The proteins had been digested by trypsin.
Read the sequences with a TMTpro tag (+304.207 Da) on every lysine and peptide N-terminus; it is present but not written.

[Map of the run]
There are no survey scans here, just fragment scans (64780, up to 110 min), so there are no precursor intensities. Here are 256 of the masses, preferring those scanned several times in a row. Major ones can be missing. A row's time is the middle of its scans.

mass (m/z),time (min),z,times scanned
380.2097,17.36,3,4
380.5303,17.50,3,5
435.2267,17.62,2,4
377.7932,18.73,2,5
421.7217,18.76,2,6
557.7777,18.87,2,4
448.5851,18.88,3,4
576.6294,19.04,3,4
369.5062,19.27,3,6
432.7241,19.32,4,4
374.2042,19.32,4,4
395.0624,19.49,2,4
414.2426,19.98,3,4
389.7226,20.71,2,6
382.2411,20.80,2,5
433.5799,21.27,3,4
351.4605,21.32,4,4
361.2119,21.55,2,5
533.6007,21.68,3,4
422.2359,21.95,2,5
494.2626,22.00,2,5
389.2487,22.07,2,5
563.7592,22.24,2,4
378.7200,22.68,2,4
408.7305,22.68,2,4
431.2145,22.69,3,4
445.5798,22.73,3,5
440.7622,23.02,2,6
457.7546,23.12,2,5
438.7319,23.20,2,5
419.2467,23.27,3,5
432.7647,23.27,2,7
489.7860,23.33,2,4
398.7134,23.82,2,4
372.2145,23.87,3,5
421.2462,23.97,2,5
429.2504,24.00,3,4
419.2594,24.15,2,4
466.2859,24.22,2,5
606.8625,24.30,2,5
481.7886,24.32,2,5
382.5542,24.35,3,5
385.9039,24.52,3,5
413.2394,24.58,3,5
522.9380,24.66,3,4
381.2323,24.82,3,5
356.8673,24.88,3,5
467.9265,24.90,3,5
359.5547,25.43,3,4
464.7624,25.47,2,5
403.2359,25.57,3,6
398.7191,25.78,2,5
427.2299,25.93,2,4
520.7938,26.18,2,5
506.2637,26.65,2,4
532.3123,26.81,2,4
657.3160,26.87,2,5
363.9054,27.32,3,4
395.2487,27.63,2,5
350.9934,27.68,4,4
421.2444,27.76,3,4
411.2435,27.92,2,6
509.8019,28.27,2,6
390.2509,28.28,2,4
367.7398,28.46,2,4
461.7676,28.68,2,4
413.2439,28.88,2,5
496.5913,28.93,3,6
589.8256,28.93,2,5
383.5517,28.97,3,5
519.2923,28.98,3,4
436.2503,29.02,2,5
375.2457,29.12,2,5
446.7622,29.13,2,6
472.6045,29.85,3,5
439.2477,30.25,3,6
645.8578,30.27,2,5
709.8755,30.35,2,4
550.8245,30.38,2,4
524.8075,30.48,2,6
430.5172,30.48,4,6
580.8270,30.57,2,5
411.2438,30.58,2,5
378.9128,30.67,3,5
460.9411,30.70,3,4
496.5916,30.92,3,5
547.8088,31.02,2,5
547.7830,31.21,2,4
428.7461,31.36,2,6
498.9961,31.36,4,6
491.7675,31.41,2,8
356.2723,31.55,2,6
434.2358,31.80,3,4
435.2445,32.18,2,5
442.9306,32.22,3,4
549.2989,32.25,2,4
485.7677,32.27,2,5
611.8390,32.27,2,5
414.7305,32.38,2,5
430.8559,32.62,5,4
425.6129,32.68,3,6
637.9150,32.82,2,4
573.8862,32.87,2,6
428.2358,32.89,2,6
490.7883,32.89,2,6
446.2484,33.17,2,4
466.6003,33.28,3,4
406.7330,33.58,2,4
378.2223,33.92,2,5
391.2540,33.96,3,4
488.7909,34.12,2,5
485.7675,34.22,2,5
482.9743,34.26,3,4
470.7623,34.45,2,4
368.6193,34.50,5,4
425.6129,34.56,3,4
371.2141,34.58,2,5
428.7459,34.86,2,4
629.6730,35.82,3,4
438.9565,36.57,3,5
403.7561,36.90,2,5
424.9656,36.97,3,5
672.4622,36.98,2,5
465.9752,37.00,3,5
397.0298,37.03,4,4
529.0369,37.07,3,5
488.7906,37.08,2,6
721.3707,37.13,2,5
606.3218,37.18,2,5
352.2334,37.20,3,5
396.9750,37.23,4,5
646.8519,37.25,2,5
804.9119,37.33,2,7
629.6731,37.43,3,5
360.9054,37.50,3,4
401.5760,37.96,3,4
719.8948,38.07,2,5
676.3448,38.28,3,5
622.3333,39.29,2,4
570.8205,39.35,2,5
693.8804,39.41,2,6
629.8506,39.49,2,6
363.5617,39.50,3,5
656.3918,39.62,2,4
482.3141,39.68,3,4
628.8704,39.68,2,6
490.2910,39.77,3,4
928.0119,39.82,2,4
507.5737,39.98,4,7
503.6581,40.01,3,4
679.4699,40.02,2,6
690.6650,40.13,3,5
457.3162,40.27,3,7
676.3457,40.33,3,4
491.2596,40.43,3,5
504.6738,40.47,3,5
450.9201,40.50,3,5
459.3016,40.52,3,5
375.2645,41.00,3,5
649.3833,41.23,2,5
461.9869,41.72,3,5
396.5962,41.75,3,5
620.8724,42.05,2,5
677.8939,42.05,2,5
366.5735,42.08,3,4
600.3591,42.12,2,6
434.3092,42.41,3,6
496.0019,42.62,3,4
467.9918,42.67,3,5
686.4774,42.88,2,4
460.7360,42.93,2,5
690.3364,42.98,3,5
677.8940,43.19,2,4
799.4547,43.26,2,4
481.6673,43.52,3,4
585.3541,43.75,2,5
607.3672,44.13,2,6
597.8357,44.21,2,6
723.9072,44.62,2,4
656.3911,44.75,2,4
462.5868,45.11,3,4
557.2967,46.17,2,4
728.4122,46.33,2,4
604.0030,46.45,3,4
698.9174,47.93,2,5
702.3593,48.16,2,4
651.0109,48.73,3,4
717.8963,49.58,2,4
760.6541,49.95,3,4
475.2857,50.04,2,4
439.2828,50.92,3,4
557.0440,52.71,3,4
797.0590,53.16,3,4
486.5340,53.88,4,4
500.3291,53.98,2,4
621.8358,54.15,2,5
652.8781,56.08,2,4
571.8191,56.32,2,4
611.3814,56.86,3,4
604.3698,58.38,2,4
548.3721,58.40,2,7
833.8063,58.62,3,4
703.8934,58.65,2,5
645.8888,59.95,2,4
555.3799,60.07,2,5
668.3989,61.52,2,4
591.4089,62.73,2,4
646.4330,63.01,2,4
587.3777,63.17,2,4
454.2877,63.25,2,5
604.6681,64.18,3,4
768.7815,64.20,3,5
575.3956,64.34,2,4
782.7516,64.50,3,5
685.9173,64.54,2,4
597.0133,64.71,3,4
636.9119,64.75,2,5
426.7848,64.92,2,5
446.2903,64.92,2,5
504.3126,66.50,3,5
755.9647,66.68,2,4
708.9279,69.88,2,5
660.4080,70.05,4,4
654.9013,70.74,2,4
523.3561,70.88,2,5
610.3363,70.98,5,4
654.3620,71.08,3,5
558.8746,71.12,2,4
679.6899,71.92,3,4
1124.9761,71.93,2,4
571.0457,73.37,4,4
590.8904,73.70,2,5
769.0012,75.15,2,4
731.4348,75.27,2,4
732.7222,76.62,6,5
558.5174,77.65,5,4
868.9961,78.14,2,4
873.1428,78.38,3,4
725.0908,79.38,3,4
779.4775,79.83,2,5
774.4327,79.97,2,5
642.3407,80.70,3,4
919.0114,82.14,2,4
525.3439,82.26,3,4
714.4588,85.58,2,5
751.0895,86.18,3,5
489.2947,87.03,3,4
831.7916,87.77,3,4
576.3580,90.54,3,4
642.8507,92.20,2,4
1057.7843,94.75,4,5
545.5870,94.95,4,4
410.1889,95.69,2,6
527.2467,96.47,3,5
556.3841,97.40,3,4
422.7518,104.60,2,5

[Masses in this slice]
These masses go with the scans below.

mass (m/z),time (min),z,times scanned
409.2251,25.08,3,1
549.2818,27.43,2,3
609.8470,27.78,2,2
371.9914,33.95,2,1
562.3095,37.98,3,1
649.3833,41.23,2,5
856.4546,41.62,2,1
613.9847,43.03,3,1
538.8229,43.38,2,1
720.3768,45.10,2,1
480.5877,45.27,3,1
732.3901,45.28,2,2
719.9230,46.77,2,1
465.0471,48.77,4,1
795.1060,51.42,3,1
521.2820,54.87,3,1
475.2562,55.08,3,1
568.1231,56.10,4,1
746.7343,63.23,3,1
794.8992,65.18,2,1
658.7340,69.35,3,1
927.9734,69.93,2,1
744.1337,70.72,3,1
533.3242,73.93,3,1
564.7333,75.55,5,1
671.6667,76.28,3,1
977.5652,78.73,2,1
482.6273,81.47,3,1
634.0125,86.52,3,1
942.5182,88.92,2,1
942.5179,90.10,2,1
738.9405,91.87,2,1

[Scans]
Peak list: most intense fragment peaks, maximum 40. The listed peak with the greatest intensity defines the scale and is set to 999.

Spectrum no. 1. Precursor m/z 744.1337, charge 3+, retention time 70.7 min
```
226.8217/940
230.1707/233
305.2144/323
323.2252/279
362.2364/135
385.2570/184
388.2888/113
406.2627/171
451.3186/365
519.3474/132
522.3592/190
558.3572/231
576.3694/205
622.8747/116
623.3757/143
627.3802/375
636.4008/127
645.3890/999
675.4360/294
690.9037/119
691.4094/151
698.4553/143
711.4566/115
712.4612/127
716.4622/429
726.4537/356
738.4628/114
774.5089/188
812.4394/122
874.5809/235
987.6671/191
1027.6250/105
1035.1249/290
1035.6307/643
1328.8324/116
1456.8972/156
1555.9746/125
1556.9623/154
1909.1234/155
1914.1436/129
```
Interpreted peaks: 385.2570: y3 +PIR, 874.5809: y5 +GK, 987.6671: y6 +I, 1328.8324: y9 +NNI, 1456.8972: y10 +Q, 1555.9746: y11 +V, 406.2627: b1 +T, 519.3474: b2 +L, 576.3694: b3 +G, 675.4360: b4 +V, 774.5089: b5 +V, 558.3572: b3-H2O, 738.4628: parent-NH3^3, 305.2144: tag ion
Best match: TLGVVQNNIIGKPIR
P(correct): 99%

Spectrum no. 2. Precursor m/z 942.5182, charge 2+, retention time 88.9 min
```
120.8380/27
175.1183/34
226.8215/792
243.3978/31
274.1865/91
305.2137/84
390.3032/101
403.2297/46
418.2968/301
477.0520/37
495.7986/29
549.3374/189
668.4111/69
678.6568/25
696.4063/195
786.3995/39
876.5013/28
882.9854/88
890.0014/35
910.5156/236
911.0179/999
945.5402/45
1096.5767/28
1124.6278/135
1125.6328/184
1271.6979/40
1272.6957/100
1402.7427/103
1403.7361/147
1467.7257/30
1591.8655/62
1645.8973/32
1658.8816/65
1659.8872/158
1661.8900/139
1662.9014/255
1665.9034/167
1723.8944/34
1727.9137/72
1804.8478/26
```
Interpreted peaks: 175.1183: y1 +R, 274.1865: y2 +V, 403.2297: y3 +E, 418.2968: b1 +I, 549.3374: b2 +M, 696.4063: b3 +F, 1124.6278: y10-CH4SO, 1271.6979: y11-CH4SO, 1402.7427: y12-CH4SO, 390.3032: a1, 668.4111: a3, 910.5156: parent-CH4SO^2, 305.2137: tag ion, 1125.6328: y10-CH4SO 13C, 1403.7361: y12-CH4SO 13C
Best match: IMFPM(+15.99)IISVEEVR
P(correct): 99%

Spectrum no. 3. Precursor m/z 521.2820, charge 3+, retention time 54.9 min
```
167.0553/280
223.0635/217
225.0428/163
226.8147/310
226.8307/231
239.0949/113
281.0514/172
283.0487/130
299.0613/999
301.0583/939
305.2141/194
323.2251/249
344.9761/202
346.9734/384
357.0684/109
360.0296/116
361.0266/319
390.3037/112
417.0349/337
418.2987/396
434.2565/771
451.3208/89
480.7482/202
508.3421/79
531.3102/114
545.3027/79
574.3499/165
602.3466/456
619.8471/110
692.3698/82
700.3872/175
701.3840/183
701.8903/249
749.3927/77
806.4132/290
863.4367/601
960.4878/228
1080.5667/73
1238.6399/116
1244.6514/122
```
Interpreted peaks: 545.3027: y4, 692.3698: y5 +F, 749.3927: y6 +G, 806.4132: y7 +G, 863.4367: y8 +G, 960.4878: y9 +P, 480.7482: y9^2, 434.2565: b1 +E, 531.3102: b2 +P, 602.3466: b3 +A, 574.3499: a3, 305.2141: tag ion
Best match: EPAPGGGFELQR
P(correct): 99%

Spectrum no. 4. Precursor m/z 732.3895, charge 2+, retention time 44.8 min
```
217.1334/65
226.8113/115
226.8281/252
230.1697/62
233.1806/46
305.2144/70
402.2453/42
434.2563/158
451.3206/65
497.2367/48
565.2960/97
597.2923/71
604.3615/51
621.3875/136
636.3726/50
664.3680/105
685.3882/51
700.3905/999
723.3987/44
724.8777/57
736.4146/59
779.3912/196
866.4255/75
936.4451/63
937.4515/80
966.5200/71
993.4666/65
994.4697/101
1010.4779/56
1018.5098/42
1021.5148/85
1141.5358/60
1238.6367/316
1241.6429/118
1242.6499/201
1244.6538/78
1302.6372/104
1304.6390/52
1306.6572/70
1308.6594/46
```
Interpreted peaks: 451.3206: y1 +K, 685.3882: y3 +SM(+15.99), 434.2563: b1 +E, 565.2960: b2 +M, 664.3680: b3 +V, 779.3912: b4 +D, 866.4255: b5 +S, 621.3875: y3-CH4SO, 736.4146: y4-CH4SO, 966.5200: y6-CH4SO, 636.3726: a3, 700.3905: parent-CH4SO^2, 305.2144: tag ion
Best match: EMVDSM(+15.99)K
P(correct): 99%

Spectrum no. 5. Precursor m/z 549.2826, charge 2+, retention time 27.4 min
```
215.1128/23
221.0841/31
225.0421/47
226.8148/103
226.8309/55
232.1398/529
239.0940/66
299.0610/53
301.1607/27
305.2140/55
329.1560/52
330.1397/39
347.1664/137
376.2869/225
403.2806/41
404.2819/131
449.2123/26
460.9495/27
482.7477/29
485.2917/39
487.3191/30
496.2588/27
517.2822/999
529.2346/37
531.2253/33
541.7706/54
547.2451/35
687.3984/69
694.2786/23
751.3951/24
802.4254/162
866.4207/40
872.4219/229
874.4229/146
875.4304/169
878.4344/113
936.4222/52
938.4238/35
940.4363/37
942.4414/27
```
Interpreted peaks: 232.1398: y2 +GR, 347.1664: y3 +N(+0.98), 547.2451: y5 +AE, 694.2786: y6 +M(+15.99), 404.2819: b1 +V, 751.3951: b4 +M(+15.99)AE, 866.4207: b5 +N(+0.98), 215.1128: y2-NH3, 329.1560: y3-H2O, 330.1397: y3-NH3, 529.2346: y5-H2O, 487.3191: b2-CH4SO, 687.3984: b4-CH4SO, 802.4254: b5-CH4SO, 376.2869: a1, 517.2822: parent-CH4SO^2, 305.2140: tag ion
Best match: VM(+15.99)AEN(+0.98)GR
P(correct): 99%

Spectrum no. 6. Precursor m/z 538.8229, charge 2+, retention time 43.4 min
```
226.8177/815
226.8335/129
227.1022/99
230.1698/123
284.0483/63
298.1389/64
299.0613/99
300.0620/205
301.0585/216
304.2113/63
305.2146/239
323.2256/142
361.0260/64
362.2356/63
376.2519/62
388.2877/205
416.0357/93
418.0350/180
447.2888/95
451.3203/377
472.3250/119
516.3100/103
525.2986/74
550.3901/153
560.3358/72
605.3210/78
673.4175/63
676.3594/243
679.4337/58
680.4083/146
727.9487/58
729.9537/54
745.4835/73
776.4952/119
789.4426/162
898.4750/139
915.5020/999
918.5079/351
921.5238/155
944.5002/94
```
Interpreted peaks: 472.3250: y4, 362.2356: b1 +G, 605.3210: b3 +NE, 676.3594: b4 +A, 789.4426: b5 +I, 305.2146: tag ion
Best match: GNEAILR
P(correct): 60%

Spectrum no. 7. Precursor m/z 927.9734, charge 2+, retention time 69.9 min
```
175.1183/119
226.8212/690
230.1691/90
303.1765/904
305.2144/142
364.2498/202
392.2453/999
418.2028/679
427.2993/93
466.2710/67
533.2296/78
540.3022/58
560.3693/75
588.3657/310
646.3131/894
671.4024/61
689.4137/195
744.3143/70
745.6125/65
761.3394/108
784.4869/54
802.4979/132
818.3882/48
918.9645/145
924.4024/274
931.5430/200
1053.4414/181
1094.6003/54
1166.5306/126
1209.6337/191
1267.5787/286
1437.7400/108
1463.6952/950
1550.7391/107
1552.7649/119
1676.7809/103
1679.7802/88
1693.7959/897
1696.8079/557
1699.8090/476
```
Interpreted peaks: 175.1183: y1 +R, 303.1765: y3 +AG, 418.2028: y4 +D, 533.2296: y5 +D, 646.3131: y6 +L, 761.3394: y7 +D, 924.4024: y8 +Y, 1053.4414: y9 +E, 1166.5306: y10 +L, 1267.5787: y11 +T, 1463.6952: y13 +PV, 392.2453: b1 +S, 588.3657: b3 +PV, 689.4137: b4 +T, 802.4979: b5 +L, 931.5430: b6 +E, 1094.6003: b7 +Y, 1209.6337: b8 +D, 1437.7400: b10 +LD, 1552.7649: b11 +D, 744.3143: y7-NH3, 671.4024: b4-H2O, 784.4869: b5-H2O, 364.2498: a1, 560.3693: a3, 918.9645: parent-H2O^2, 540.3022: internal PVTLE, 305.2144: tag ion
Best match: SPVTLEYDLDDAGR
P(correct): 99%

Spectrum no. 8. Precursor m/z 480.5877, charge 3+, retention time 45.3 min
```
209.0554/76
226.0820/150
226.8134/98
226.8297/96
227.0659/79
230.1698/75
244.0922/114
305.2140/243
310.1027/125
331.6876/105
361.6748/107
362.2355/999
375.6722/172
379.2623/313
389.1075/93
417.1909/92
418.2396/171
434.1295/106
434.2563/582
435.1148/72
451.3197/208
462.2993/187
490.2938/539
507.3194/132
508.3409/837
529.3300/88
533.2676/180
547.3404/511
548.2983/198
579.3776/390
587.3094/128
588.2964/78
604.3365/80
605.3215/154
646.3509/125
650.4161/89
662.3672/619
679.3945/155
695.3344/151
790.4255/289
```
Interpreted peaks: 418.2396: y4, 533.2676: y5 +D, 646.3509: y6 +I, 548.2983: b3 +AGD, 695.3344: b4 +M(+15.99), 305.2140: tag ion
Best match: AGDM(+15.99)VIDGSVR
P(correct): 90%

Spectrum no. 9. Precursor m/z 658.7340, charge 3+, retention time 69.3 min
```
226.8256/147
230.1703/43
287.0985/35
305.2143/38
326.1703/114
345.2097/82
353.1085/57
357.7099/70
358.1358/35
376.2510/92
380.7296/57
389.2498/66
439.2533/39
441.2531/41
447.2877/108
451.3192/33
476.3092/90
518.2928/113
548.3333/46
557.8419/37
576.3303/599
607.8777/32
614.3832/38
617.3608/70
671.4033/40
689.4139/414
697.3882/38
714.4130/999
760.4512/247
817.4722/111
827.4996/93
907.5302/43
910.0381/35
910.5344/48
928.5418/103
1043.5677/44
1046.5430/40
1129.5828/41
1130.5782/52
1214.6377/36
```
Interpreted peaks: 451.3192: y1 +K, 614.3832: y2 +Y, 476.3092: b3^2 +KVD, 557.8419: b4^2 +Y, 305.2143: tag ion
Best match: KVDYVFYK
P(correct): 90%
Further peaks fit a co-eluting peptide: AAELAGNDTIPVEITR, 3+, precursor 658.70. Ions: 389.2498: y3, 447.2877: b2, 518.2928: y4, 576.3303: b3, 617.3608: y5, 689.4139: b4, 714.4130: y6, 760.4512: b5, 817.4722: b6, 827.4996: y7, 928.5418: y8, 1043.5677: y9, 1046.5430: b8, 1214.6377: y11

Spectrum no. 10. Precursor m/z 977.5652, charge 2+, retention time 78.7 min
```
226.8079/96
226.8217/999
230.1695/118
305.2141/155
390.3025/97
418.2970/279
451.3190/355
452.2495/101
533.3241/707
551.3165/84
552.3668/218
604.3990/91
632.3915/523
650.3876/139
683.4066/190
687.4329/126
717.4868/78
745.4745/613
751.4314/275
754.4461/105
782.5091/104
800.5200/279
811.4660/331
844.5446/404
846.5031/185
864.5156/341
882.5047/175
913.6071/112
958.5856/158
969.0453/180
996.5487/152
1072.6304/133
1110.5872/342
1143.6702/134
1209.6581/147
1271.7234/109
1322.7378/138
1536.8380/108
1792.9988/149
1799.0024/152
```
Interpreted peaks: 451.3190: y1 +K, 552.3668: y2 +T, 683.4066: y3 +M, 754.4461: y4 +A, 811.4660: y5 +G, 882.5047: y6 +A, 996.5487: y7 +N, 1110.5872: y8 +N, 1209.6581: y9 +V, 1322.7378: y10 +L, 1536.8380: y12 +DV, 418.2970: b1 +I, 533.3241: b2 +D, 632.3915: b3 +V, 745.4745: b4 +L, 844.5446: b5 +V, 958.5856: b6 +N, 1072.6304: b7 +N, 1143.6702: b8 +A, 1271.7234: b10 +GA, 390.3025: a1, 604.3990: a3, 969.0453: parent-NH3^2, 305.2141: tag ion
Best match: IDVLVNNAGAMTK
P(correct): 99%

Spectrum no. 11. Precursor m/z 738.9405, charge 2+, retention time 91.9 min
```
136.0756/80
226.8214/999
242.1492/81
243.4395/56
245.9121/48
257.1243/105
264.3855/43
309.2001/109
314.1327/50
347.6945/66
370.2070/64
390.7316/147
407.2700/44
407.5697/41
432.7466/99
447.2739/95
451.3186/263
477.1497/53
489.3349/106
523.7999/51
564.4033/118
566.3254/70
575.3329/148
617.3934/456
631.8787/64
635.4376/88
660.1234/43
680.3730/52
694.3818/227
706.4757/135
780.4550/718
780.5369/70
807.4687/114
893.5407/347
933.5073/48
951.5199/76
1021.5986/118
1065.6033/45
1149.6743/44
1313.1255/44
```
Interpreted peaks: 489.3349: b2 +AL, 617.3934: b3 +Q, 780.4550: b4 +Y, 893.5407: b5 +I, 1021.5986: b6 +Q, 370.2070: internal IQQ, 136.0756: imm(Y)
Best match: ALQYIQQLVP
P(correct): 90%
Further peaks fit a co-eluting peptide: FNQIGSLTETLAAIK, 3+, precursor 738.77. Ions: 451.3186: y1, 564.4033: y2, 566.3254: b2, 635.4376: y3, 694.3818: b3, 706.4757: y4, 807.4687: b4, 951.5199: b6

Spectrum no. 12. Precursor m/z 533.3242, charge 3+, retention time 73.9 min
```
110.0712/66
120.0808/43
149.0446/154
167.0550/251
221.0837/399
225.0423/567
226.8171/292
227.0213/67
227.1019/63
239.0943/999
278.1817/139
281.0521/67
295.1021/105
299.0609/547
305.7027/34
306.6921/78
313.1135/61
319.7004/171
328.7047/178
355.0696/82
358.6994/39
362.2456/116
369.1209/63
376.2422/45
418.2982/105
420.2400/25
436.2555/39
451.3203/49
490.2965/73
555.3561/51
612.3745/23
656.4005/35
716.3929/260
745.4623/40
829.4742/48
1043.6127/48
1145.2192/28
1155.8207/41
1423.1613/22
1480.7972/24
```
Interpreted peaks: 490.2965: y4, 716.3929: y6 +PE, 358.6994: y6^2, 829.4742: y7 +L, 1043.6127: y9 +TL, 418.2982: b1 +L, 555.3561: b2 +H, 278.1817: b2^2, 656.4005: b3 +T, 328.7047: b3^2, 319.7004: b3-H2O^2, 376.2422: b4-H2O^2, 110.0712: imm(H)
Best match: LHTLLPELTTR
P(correct): 99%

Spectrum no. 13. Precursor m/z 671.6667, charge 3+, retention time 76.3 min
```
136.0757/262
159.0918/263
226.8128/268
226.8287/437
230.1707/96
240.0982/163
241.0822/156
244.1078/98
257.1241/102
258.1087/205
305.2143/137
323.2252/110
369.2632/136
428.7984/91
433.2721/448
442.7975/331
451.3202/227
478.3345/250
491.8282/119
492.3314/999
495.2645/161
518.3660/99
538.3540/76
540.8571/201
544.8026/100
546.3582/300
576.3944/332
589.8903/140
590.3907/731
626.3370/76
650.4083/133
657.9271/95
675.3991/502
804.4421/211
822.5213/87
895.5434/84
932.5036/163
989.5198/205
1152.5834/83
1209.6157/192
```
Interpreted peaks: 433.2721: b1 +Q, 546.3582: b2 +L, 675.3991: b3 +E, 804.4421: b4 +E, 932.5036: b5 +Q, 989.5198: b6 +G, 1152.5834: b7 +Y, 1209.6157: b8 +G, 257.1241: y2-H2O, 258.1087: y2-NH3, 518.3660: a2, 136.0757: imm(Y), 159.0918: imm(W), 305.2143: tag ion
Best match: QLEEQGYGWLTEQQ
P(correct): 99%

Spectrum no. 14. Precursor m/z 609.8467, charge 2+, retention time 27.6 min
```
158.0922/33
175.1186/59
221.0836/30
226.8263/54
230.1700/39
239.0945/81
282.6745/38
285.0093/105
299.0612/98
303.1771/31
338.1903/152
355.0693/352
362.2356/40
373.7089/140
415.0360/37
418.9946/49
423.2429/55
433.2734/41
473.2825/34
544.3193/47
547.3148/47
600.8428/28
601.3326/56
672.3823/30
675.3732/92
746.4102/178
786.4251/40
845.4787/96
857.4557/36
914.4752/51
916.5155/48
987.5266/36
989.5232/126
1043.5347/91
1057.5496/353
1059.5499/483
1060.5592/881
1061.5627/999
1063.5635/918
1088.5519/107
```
Interpreted peaks: 175.1186: y1 +R, 303.1771: y3 +AG, 473.2825: y5 +VA, 544.3193: y6 +A, 672.3823: y7 +Q, 786.4251: y8 +N, 857.4557: y9 +A, 362.2356: b1 +G, 433.2734: b2 +A, 547.3148: b3 +N, 675.3732: b4 +Q, 746.4102: b5 +A, 845.4787: b6 +V, 916.5155: b7 +A, 158.0922: y1-NH3, 600.8428: parent-H2O^2, 601.3326: parent-NH3^2
Best match: GANQAVAAGR
P(correct): 99%

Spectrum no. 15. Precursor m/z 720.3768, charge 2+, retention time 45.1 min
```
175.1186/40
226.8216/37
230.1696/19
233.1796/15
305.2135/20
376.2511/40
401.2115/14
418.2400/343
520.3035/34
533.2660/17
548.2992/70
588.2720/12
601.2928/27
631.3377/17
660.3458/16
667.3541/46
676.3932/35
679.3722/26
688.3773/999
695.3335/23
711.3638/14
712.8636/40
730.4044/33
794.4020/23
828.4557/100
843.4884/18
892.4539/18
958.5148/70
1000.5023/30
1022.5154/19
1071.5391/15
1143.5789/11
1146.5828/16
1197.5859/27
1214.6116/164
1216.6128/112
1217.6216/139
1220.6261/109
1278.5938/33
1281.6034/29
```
Same neutral mass as scan 8, at another charge and at about the same time. Recurring here: that scan's b3, b4, y4 and y5.
Interpreted peaks: 175.1186: y1 +R, 418.2400: y4 +GSV, 533.2660: y5 +D, 892.4539: y8 +M(+15.99)VI, 376.2511: b1 +A, 548.2992: b3 +GD, 695.3335: b4 +M(+15.99), 794.4020: b5 +V, 1022.5154: b7 +ID, 401.2115: y4-NH3, 828.4557: y8-CH4SO, 1000.5023: y10-CH4SO, 631.3377: b4-CH4SO, 730.4044: b5-CH4SO, 843.4884: b6-CH4SO, 958.5148: b7-CH4SO, 520.3035: a3, 688.3773: parent-CH4SO^2, 305.2135: tag ion
Best match: AGDM(+15.99)VIDGSVR
P(correct): 99%

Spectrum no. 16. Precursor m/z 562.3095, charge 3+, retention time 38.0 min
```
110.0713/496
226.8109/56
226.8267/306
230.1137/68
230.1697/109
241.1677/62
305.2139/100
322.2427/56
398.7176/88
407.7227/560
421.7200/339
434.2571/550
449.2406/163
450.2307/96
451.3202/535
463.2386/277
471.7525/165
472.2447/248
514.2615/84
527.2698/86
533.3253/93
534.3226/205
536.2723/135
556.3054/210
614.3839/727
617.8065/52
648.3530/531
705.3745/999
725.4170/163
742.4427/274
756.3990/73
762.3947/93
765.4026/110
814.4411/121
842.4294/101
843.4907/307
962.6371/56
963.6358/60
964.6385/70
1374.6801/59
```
Interpreted peaks: 451.3202: y1 +K, 614.3839: y2 +Y, 742.4427: y3 +Q, 843.4907: y4 +T, 434.2571: b1 +E, 533.3253: b2 +V, 648.3530: b3 +D, 705.3745: b4 +G, 842.4294: b5 +H, 421.7200: b5^2, 472.2447: b6^2 +T, 536.2723: b7^2 +Q, 617.8065: b8^2 +Y, 725.4170: y3-NH3, 463.2386: b6-H2O^2, 527.2698: b7-H2O^2, 814.4411: a5, 556.3054: parent-H2O^3, 230.1137: internal TQ, 110.0713: imm(H), 305.2139: tag ion
Best match: EVDGHTQYK
P(correct): 99%

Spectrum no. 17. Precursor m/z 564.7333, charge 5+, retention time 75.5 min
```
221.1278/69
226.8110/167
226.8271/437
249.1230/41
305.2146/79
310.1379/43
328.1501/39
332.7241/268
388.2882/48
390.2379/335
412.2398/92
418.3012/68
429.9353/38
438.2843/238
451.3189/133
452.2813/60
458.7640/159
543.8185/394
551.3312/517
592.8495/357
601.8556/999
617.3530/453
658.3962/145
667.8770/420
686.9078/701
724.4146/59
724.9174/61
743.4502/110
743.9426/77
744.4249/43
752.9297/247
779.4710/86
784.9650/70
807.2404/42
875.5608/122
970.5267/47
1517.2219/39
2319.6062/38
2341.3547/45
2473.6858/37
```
Interpreted peaks: 451.3189: y1 +K, 332.7241: y3^2 +GR, 779.4710: y4 +N(+0.98), 390.2379: y4^2, 458.7640: y5^2 +H, 543.8185: y7^2 +AV, 617.3530: y8^2 +F, 667.8770: y9^2 +T, 724.4146: y10^2 +L, 752.9297: y11^2 +G, 875.5608: b5, 438.2843: b5^2, 551.3312: b7^2 +PE, 601.8556: b8^2 +T, 658.3962: b9^2 +I, 686.9078: b10^2 +G, 743.4502: b11^2 +L, 592.8495: b8-H2O^2, 784.9650: b12-H2O^2, 221.1278: internal TF-CO, 249.1230: internal TF, 310.1379: internal PET-H2O, 328.1501: internal PET, 305.2146: tag ion, 724.9174: y10^2 13C
Best match: RSTILPETIGLTFAVHN(+0.98)GRK
P(correct): 98%

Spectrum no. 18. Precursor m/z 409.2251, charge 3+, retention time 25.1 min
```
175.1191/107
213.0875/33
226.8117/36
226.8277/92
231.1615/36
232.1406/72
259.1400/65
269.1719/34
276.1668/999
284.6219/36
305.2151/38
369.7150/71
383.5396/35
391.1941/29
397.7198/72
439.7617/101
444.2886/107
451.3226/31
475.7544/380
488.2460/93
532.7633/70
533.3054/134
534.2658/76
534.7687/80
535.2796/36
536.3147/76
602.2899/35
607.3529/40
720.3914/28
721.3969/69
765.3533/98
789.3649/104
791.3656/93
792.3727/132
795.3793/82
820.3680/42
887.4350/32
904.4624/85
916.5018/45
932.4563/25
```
Interpreted peaks: 175.1191: y1 +R, 276.1668: y2 +T, 391.1941: y3 +D, 488.2460: y4 +P, 602.2899: y5 +N, 765.3533: y6 +Y, 231.1615: b1^2 +R, 369.7150: b3^2 +YN, 475.7544: b5^2 +PD, 259.1400: y2-NH3, 607.3529: b2-NH3, 721.3969: b3-NH3, 213.0875: internal PD, 305.2151: tag ion
Best match: RYNPDTR
P(correct): 99%

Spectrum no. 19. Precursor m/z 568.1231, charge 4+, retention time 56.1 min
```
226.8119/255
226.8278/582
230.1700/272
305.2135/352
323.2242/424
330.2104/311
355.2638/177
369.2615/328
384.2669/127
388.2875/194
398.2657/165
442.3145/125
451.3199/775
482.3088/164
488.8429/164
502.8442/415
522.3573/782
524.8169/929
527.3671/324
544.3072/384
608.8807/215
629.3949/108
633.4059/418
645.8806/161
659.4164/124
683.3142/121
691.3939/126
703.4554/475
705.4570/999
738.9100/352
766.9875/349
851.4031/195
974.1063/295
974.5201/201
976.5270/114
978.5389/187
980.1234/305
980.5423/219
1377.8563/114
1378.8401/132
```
Interpreted peaks: 451.3199: y1 +K, 442.3145: y2^2 +K, 527.3671: y4^2 +AV, 633.4059: y6^2 +PD, 766.9875: y9^2 +PGL, 369.2615: b1^2 +K, 502.8442: b4^2 +PGL, 608.8807: b6^2 +PD, 305.2135: tag ion
Best match: KPGLPDAVKK
P(correct): 99%

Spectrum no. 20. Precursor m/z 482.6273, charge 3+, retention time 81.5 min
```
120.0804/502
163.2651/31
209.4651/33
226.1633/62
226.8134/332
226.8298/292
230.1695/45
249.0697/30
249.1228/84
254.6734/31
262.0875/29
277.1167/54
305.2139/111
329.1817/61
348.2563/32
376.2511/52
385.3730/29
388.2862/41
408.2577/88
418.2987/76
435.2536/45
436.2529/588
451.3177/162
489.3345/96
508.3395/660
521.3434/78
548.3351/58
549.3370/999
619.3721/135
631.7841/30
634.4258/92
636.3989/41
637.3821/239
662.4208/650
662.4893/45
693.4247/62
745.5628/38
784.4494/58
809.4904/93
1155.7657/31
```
Interpreted peaks: 451.3177: y1 +K, 226.1633: y1^2, 508.3395: y2 +G, 254.6734: y2^2, 637.3821: y3 +E, 784.4494: y4 +F, 436.2529: b1 +M, 549.3370: b2 +L, 662.4208: b3 +I, 809.4904: b4 +F, 619.3721: y3-H2O, 408.2577: a1, 521.3434: a2, 634.4258: a3, 249.1228: internal FE-CO, 277.1167: internal FE, 120.0804: imm(F), 305.2139: tag ion
Best match: MLIFEGK
P(correct): 99%

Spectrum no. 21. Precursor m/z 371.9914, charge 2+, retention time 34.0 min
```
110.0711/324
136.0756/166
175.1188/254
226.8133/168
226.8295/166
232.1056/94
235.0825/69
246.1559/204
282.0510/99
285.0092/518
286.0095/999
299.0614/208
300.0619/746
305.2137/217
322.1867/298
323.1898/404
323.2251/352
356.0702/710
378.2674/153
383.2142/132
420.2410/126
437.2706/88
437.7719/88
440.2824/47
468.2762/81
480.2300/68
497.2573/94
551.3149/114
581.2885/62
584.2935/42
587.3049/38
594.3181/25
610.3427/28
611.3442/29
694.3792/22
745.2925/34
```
Interpreted peaks: none
Best match: none found

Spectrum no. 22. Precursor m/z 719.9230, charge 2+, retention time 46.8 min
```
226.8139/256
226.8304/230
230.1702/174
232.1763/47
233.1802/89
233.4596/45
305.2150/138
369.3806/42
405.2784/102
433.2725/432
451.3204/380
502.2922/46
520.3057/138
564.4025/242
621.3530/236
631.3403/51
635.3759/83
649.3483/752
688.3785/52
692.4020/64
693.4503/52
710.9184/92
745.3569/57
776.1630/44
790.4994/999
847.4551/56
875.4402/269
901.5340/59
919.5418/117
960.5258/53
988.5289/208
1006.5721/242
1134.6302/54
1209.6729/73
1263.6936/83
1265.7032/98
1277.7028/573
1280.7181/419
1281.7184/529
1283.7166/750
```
Interpreted peaks: 451.3204: y1 +K, 564.4025: y2 +L, 693.4503: y3 +E, 790.4994: y4 +P, 919.5418: y5 +E, 1006.5721: y6 +S, 433.2725: b1 +Q, 520.3057: b2 +S, 649.3483: b3 +E, 875.4402: b5 +PE, 988.5289: b6 +L, 901.5340: y5-H2O, 502.2922: b2-H2O, 631.3403: b3-H2O, 405.2784: a1, 621.3530: a3, 960.5258: a6, 710.9184: parent-H2O^2, 305.2150: tag ion
Best match: QSEPELK
P(correct): 99%

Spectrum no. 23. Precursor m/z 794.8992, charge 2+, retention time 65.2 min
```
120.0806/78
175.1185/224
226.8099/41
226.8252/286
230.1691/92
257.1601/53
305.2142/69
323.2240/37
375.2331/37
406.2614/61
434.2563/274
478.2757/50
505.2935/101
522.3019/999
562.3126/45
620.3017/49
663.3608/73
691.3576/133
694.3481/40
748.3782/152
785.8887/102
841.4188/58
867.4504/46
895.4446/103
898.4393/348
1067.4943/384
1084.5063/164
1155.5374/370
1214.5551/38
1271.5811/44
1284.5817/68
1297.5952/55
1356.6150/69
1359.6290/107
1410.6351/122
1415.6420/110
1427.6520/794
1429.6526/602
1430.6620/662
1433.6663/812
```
Interpreted peaks: 175.1185: y1 +R, 375.2331: y3 +TV, 522.3019: y4 +F, 694.3481: y6 +GD, 841.4188: y7 +F, 898.4393: y8 +G, 1084.5063: y10 +GE, 1155.5374: y11 +A, 434.2563: b1 +E, 505.2935: b2 +A, 562.3126: b3 +G, 691.3576: b4 +E, 748.3782: b5 +G, 895.4446: b6 +F, 1067.4943: b8 +GD, 1214.5551: b9 +F, 257.1601: y2-NH3, 620.3017: y5-NH3, 1297.5952: b10-H2O, 406.2614: a1, 663.3608: a4, 867.4504: a6, 785.8887: parent-H2O^2, 120.0806: imm(F), 305.2142: tag ion
Best match: EAGEGFGDFTVR
P(correct): 99%

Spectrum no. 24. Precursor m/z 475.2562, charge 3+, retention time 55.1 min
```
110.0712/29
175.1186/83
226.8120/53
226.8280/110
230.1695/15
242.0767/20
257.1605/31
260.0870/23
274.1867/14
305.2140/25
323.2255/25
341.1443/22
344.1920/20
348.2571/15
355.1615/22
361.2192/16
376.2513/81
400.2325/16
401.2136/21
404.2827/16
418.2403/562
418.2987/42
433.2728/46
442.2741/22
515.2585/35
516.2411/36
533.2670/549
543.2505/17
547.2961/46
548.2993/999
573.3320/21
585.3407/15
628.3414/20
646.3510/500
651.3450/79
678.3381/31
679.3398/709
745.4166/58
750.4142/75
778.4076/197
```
Compared with scan 15, this peptide measures about 15.99 Da lighter. Shared peaks include scan 15's b1, b3, y1, y4 and y5. Moved by the same mass: that scan's b4 to 679.3398, b5 to 778.4076.
Interpreted peaks: 175.1186: y1 +R, 274.1867: y2 +V, 361.2192: y3 +S, 418.2403: y4 +G, 533.2670: y5 +D, 646.3510: y6 +I, 745.4166: y7 +V, 376.2513: b1 +A, 433.2728: b2 +G, 548.2993: b3 +D, 679.3398: b4 +M, 778.4076: b5 +V, 257.1605: y2-NH3, 344.1920: y3-NH3, 400.2325: y4-H2O, 401.2136: y4-NH3, 515.2585: y5-H2O, 516.2411: y5-NH3, 628.3414: y6-H2O, 348.2571: a1, 651.3450: a4, 750.4142: a5, 242.0767: internal DGS-H2O, 260.0870: internal DGS, 305.2140: tag ion
Best match: AGDMVIDGSVR
P(correct): 99%

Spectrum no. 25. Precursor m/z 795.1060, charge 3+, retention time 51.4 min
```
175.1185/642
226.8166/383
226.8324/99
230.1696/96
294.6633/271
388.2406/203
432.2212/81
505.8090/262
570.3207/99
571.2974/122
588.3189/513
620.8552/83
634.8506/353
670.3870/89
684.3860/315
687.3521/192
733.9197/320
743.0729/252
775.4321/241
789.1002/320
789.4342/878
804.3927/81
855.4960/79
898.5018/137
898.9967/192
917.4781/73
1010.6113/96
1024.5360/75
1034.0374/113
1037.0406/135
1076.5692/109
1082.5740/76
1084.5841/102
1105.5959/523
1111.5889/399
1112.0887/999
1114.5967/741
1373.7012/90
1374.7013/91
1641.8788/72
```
Interpreted peaks: 175.1185: y1 +R, 388.2406: y3 +GR, 588.3189: y5 +AE, 294.6633: y5^2, 804.3927: y7 +TD, 917.4781: y8 +L, 1373.7012: y12, 687.3521: y12^2, 1010.6113: b4, 505.8090: b4^2, 634.8506: b6^2 +EE, 684.3860: b7^2 +V, 733.9197: b8^2 +V, 898.5018: b11^2 +LTD, 571.2974: y5-NH3, 789.1002: parent-H2O^3, 789.4342: parent-NH3^3, 898.9967: b11^2 13C, 1374.7013: y12 13C
Best match: AKSDEEVVLTDAEGRR
P(correct): 99%

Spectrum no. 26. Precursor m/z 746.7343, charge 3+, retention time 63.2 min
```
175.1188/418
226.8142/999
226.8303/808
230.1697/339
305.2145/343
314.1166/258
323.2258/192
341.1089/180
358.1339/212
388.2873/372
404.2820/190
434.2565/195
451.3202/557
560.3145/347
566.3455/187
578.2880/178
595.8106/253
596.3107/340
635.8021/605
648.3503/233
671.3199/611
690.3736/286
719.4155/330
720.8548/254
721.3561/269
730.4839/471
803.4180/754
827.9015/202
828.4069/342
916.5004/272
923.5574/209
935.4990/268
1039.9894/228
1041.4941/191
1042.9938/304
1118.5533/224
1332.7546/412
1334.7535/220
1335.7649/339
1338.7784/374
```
Interpreted peaks: 451.3202: y1 +K, 566.3455: y2 +D, 595.8106: y7^2, 434.2565: b1 +E, 935.4990: b6, 828.4069: b12-NH3^2, 305.2145: tag ion, 596.3107: y7^2 13C
Best match: EITAESIPQDFHDK
P(correct): 90%

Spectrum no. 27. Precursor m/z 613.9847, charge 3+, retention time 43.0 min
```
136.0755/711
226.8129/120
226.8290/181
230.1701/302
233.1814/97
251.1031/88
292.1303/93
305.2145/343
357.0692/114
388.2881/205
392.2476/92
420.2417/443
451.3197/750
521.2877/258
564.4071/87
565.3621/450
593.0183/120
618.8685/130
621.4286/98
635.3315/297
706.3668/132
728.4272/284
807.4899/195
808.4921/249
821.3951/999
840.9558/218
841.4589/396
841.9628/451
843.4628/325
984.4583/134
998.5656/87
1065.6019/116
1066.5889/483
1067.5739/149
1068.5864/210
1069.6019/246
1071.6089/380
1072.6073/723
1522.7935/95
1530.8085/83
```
Interpreted peaks: 451.3197: y1 +K, 565.3621: y2 +N, 728.4272: y3 +Y, 392.2476: b1 +S, 521.2877: b2 +E, 635.3315: b3 +N, 706.3668: b4 +A, 821.3951: b5 +D, 984.4583: b6 +Y, 136.0755: imm(Y), 305.2145: tag ion
Best match: SENADYQYNK
P(correct): 99%

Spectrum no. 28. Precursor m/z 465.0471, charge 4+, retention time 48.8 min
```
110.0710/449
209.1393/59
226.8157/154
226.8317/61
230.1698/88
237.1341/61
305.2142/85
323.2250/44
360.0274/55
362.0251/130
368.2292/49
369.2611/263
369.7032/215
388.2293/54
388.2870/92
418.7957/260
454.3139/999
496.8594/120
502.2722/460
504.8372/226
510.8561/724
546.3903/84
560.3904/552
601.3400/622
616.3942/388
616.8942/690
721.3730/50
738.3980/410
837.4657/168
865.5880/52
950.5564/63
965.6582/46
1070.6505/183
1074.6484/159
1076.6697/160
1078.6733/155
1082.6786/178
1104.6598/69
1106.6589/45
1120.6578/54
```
Interpreted peaks: 388.2293: y3 +NVR, 502.2722: y4 +N, 601.3400: y5 +V, 738.3980: y6 +H, 369.7032: y6^2, 837.4657: y7 +V, 950.5564: y8 +I, 1120.6578: y10 +VA, 369.2611: b1^2 +K, 418.7957: b2^2 +V, 454.3139: b3^2 +A, 510.8561: b4^2 +I, 560.3904: b5^2 +V, 721.3730: y6-NH3, 209.1393: internal VH-CO, 237.1341: internal VH, 110.0710: imm(H), 305.2142: tag ion
Best match: KVAIVHVNNVR
P(correct): 99%

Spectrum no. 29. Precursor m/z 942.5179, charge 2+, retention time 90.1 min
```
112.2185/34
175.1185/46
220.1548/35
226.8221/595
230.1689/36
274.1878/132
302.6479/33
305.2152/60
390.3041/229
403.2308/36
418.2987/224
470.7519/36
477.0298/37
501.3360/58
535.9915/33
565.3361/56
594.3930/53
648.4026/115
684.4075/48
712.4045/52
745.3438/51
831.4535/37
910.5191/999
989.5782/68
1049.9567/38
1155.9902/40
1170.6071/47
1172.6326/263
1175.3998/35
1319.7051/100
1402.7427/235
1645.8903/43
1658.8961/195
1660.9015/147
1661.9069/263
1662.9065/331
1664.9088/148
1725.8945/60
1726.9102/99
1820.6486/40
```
Same precursor as scan 2. A modification may sit on another residue here, which would move the fragments between the two sites. Recurring here: that scan's b1, y1, y2 and y3.
Interpreted peaks: 175.1185: y1 +R, 274.1878: y2 +V, 403.2308: y3 +E, 831.4535: y7, 1172.6326: y10 +PMI, 1319.7051: y11 +F, 418.2987: b1 +I, 565.3361: b2 +M(+15.99), 712.4045: b3 +F, 1402.7427: y12-CH4SO, 501.3360: b2-CH4SO, 648.4026: b3-CH4SO, 989.5782: b6-CH4SO, 390.3041: a1, 684.4075: a3, 910.5191: parent-CH4SO^2, 305.2152: tag ion
Best match: IM(+15.99)FPMIISVEEVR
P(correct): 99%

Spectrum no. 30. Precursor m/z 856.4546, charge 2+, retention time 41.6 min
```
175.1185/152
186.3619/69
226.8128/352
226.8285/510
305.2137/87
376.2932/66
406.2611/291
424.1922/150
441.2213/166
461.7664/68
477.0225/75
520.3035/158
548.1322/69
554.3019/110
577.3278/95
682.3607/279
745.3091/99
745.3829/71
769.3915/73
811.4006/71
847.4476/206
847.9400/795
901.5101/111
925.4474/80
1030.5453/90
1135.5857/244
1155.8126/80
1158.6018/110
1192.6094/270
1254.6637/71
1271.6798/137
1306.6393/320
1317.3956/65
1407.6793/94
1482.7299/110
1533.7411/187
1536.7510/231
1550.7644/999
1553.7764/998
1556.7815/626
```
Interpreted peaks: 175.1185: y1 +R, 441.2213: y3 +HE, 554.3019: y4 +L, 682.3607: y5 +Q, 811.4006: y6 +E, 925.4474: y7 +N, 1135.5857: y9 +PL, 1192.6094: y10 +G, 1306.6393: y11 +N, 406.2611: b1 +T, 520.3035: b2 +N, 577.3278: b3 +G, 901.5101: b6 +PLN, 1030.5453: b7 +E, 1158.6018: b8 +Q, 1271.6798: b9 +L, 769.3915: b11^2 +HE, 424.1922: y3-NH3, 1254.6637: b9-NH3, 847.4476: parent-H2O^2, 847.9400: parent-NH3^2, 305.2137: tag ion
Best match: TNGPLNEQLHER
P(correct): 99%

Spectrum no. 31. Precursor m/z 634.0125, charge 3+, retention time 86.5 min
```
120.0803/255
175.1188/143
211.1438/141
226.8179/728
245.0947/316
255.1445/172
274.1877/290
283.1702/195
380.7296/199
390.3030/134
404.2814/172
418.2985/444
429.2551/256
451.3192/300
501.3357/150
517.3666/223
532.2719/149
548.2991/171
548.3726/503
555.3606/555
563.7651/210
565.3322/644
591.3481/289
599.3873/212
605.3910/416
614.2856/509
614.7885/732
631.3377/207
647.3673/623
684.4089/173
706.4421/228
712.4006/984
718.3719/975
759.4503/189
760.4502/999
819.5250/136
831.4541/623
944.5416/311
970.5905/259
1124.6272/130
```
Relative to scan 2, the neutral mass is about 15.99 Da heavier. Shared peaks include that scan's b1, y1 and y2. Shifted by that mass: scan 2's b2 to 565.3322, b3 to 712.4006.
Interpreted peaks: 175.1188: y1 +R, 274.1877: y2 +V, 532.2719: y4 +EE, 631.3377: y5 +V, 718.3719: y6 +S, 831.4541: y7 +I, 944.5416: y8 +I, 418.2985: b1 +I, 565.3322: b2 +M(+15.99), 712.4006: b3 +F, 1124.6272: y10-CH4SO, 501.3357: b2-CH4SO, 390.3030: a1, 684.4089: a3, 120.0803: imm(F)
Best match: IM(+15.99)FPM(+15.99)IISVEEVR
P(correct): 99%
Further peaks fit a co-eluting peptide: DQVLPLILTGPK, 3+, precursor 634.73. Ions: 451.3192: y1, 548.2991: b2, 548.3726: y2, 605.3910: y3, 647.3673: b3, 706.4421: y4, 760.4502: b4, 819.5250: y5, 970.5905: b6

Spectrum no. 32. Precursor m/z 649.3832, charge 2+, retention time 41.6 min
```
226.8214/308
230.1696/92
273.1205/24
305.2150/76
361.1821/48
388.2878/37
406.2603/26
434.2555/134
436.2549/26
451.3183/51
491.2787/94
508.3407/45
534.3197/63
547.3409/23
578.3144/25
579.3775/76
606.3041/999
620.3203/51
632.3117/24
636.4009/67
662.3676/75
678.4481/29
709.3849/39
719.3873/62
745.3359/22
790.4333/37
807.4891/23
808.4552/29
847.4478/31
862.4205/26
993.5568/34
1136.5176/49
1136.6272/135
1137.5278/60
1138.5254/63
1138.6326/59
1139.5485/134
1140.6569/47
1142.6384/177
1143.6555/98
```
Interpreted peaks: 451.3183: y1 +K, 508.3407: y2 +G, 579.3775: y3 +A, 678.4481: y4 +V, 807.4891: y5 +E, 491.2787: b2 +AD, 620.3203: b3 +E, 719.3873: b4 +V, 790.4333: b5 +A, 847.4478: b6 +G, 305.2150: tag ion
Best match: ADEVAGK
P(correct): 90%

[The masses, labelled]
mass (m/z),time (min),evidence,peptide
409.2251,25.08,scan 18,RYNPDTR
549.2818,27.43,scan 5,VM(+15.99)AEN(+0.98)GR
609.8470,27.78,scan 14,GANQAVAAGR
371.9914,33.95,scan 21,no label
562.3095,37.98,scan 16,EVDGHTQYK
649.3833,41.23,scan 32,ADEVAGK
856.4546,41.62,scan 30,TNGPLNEQLHER
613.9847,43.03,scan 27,SENADYQYNK
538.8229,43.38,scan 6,GNEAILR (uncertain)
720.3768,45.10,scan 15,AGDM(+15.99)VIDGSVR
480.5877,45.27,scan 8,AGDM(+15.99)VIDGSVR
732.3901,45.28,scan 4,EMVDSM(+15.99)K
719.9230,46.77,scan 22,QSEPELK
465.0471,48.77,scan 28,KVAIVHVNNVR
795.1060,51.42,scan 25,AKSDEEVVLTDAEGRR
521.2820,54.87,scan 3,EPAPGGGFELQR
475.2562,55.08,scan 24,AGDMVIDGSVR
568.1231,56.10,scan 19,KPGLPDAVKK
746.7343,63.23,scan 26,EITAESIPQDFHDK
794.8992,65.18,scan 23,EAGEGFGDFTVR
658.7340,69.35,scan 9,KVDYVFYK
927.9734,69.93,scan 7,SPVTLEYDLDDAGR
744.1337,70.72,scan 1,TLGVVQNNIIGKPIR
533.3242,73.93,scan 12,LHTLLPELTTR
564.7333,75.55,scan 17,RSTILPETIGLTFAVHN(+0.98)GRK
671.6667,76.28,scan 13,QLEEQGYGWLTEQQ
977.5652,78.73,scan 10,IDVLVNNAGAMTK
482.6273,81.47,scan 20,MLIFEGK
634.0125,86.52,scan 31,IM(+15.99)FPM(+15.99)IISVEEVR
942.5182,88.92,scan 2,IMFPM(+15.99)IISVEEVR
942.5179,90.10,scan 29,IM(+15.99)FPMIISVEEVR
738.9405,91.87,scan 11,ALQYIQQLVP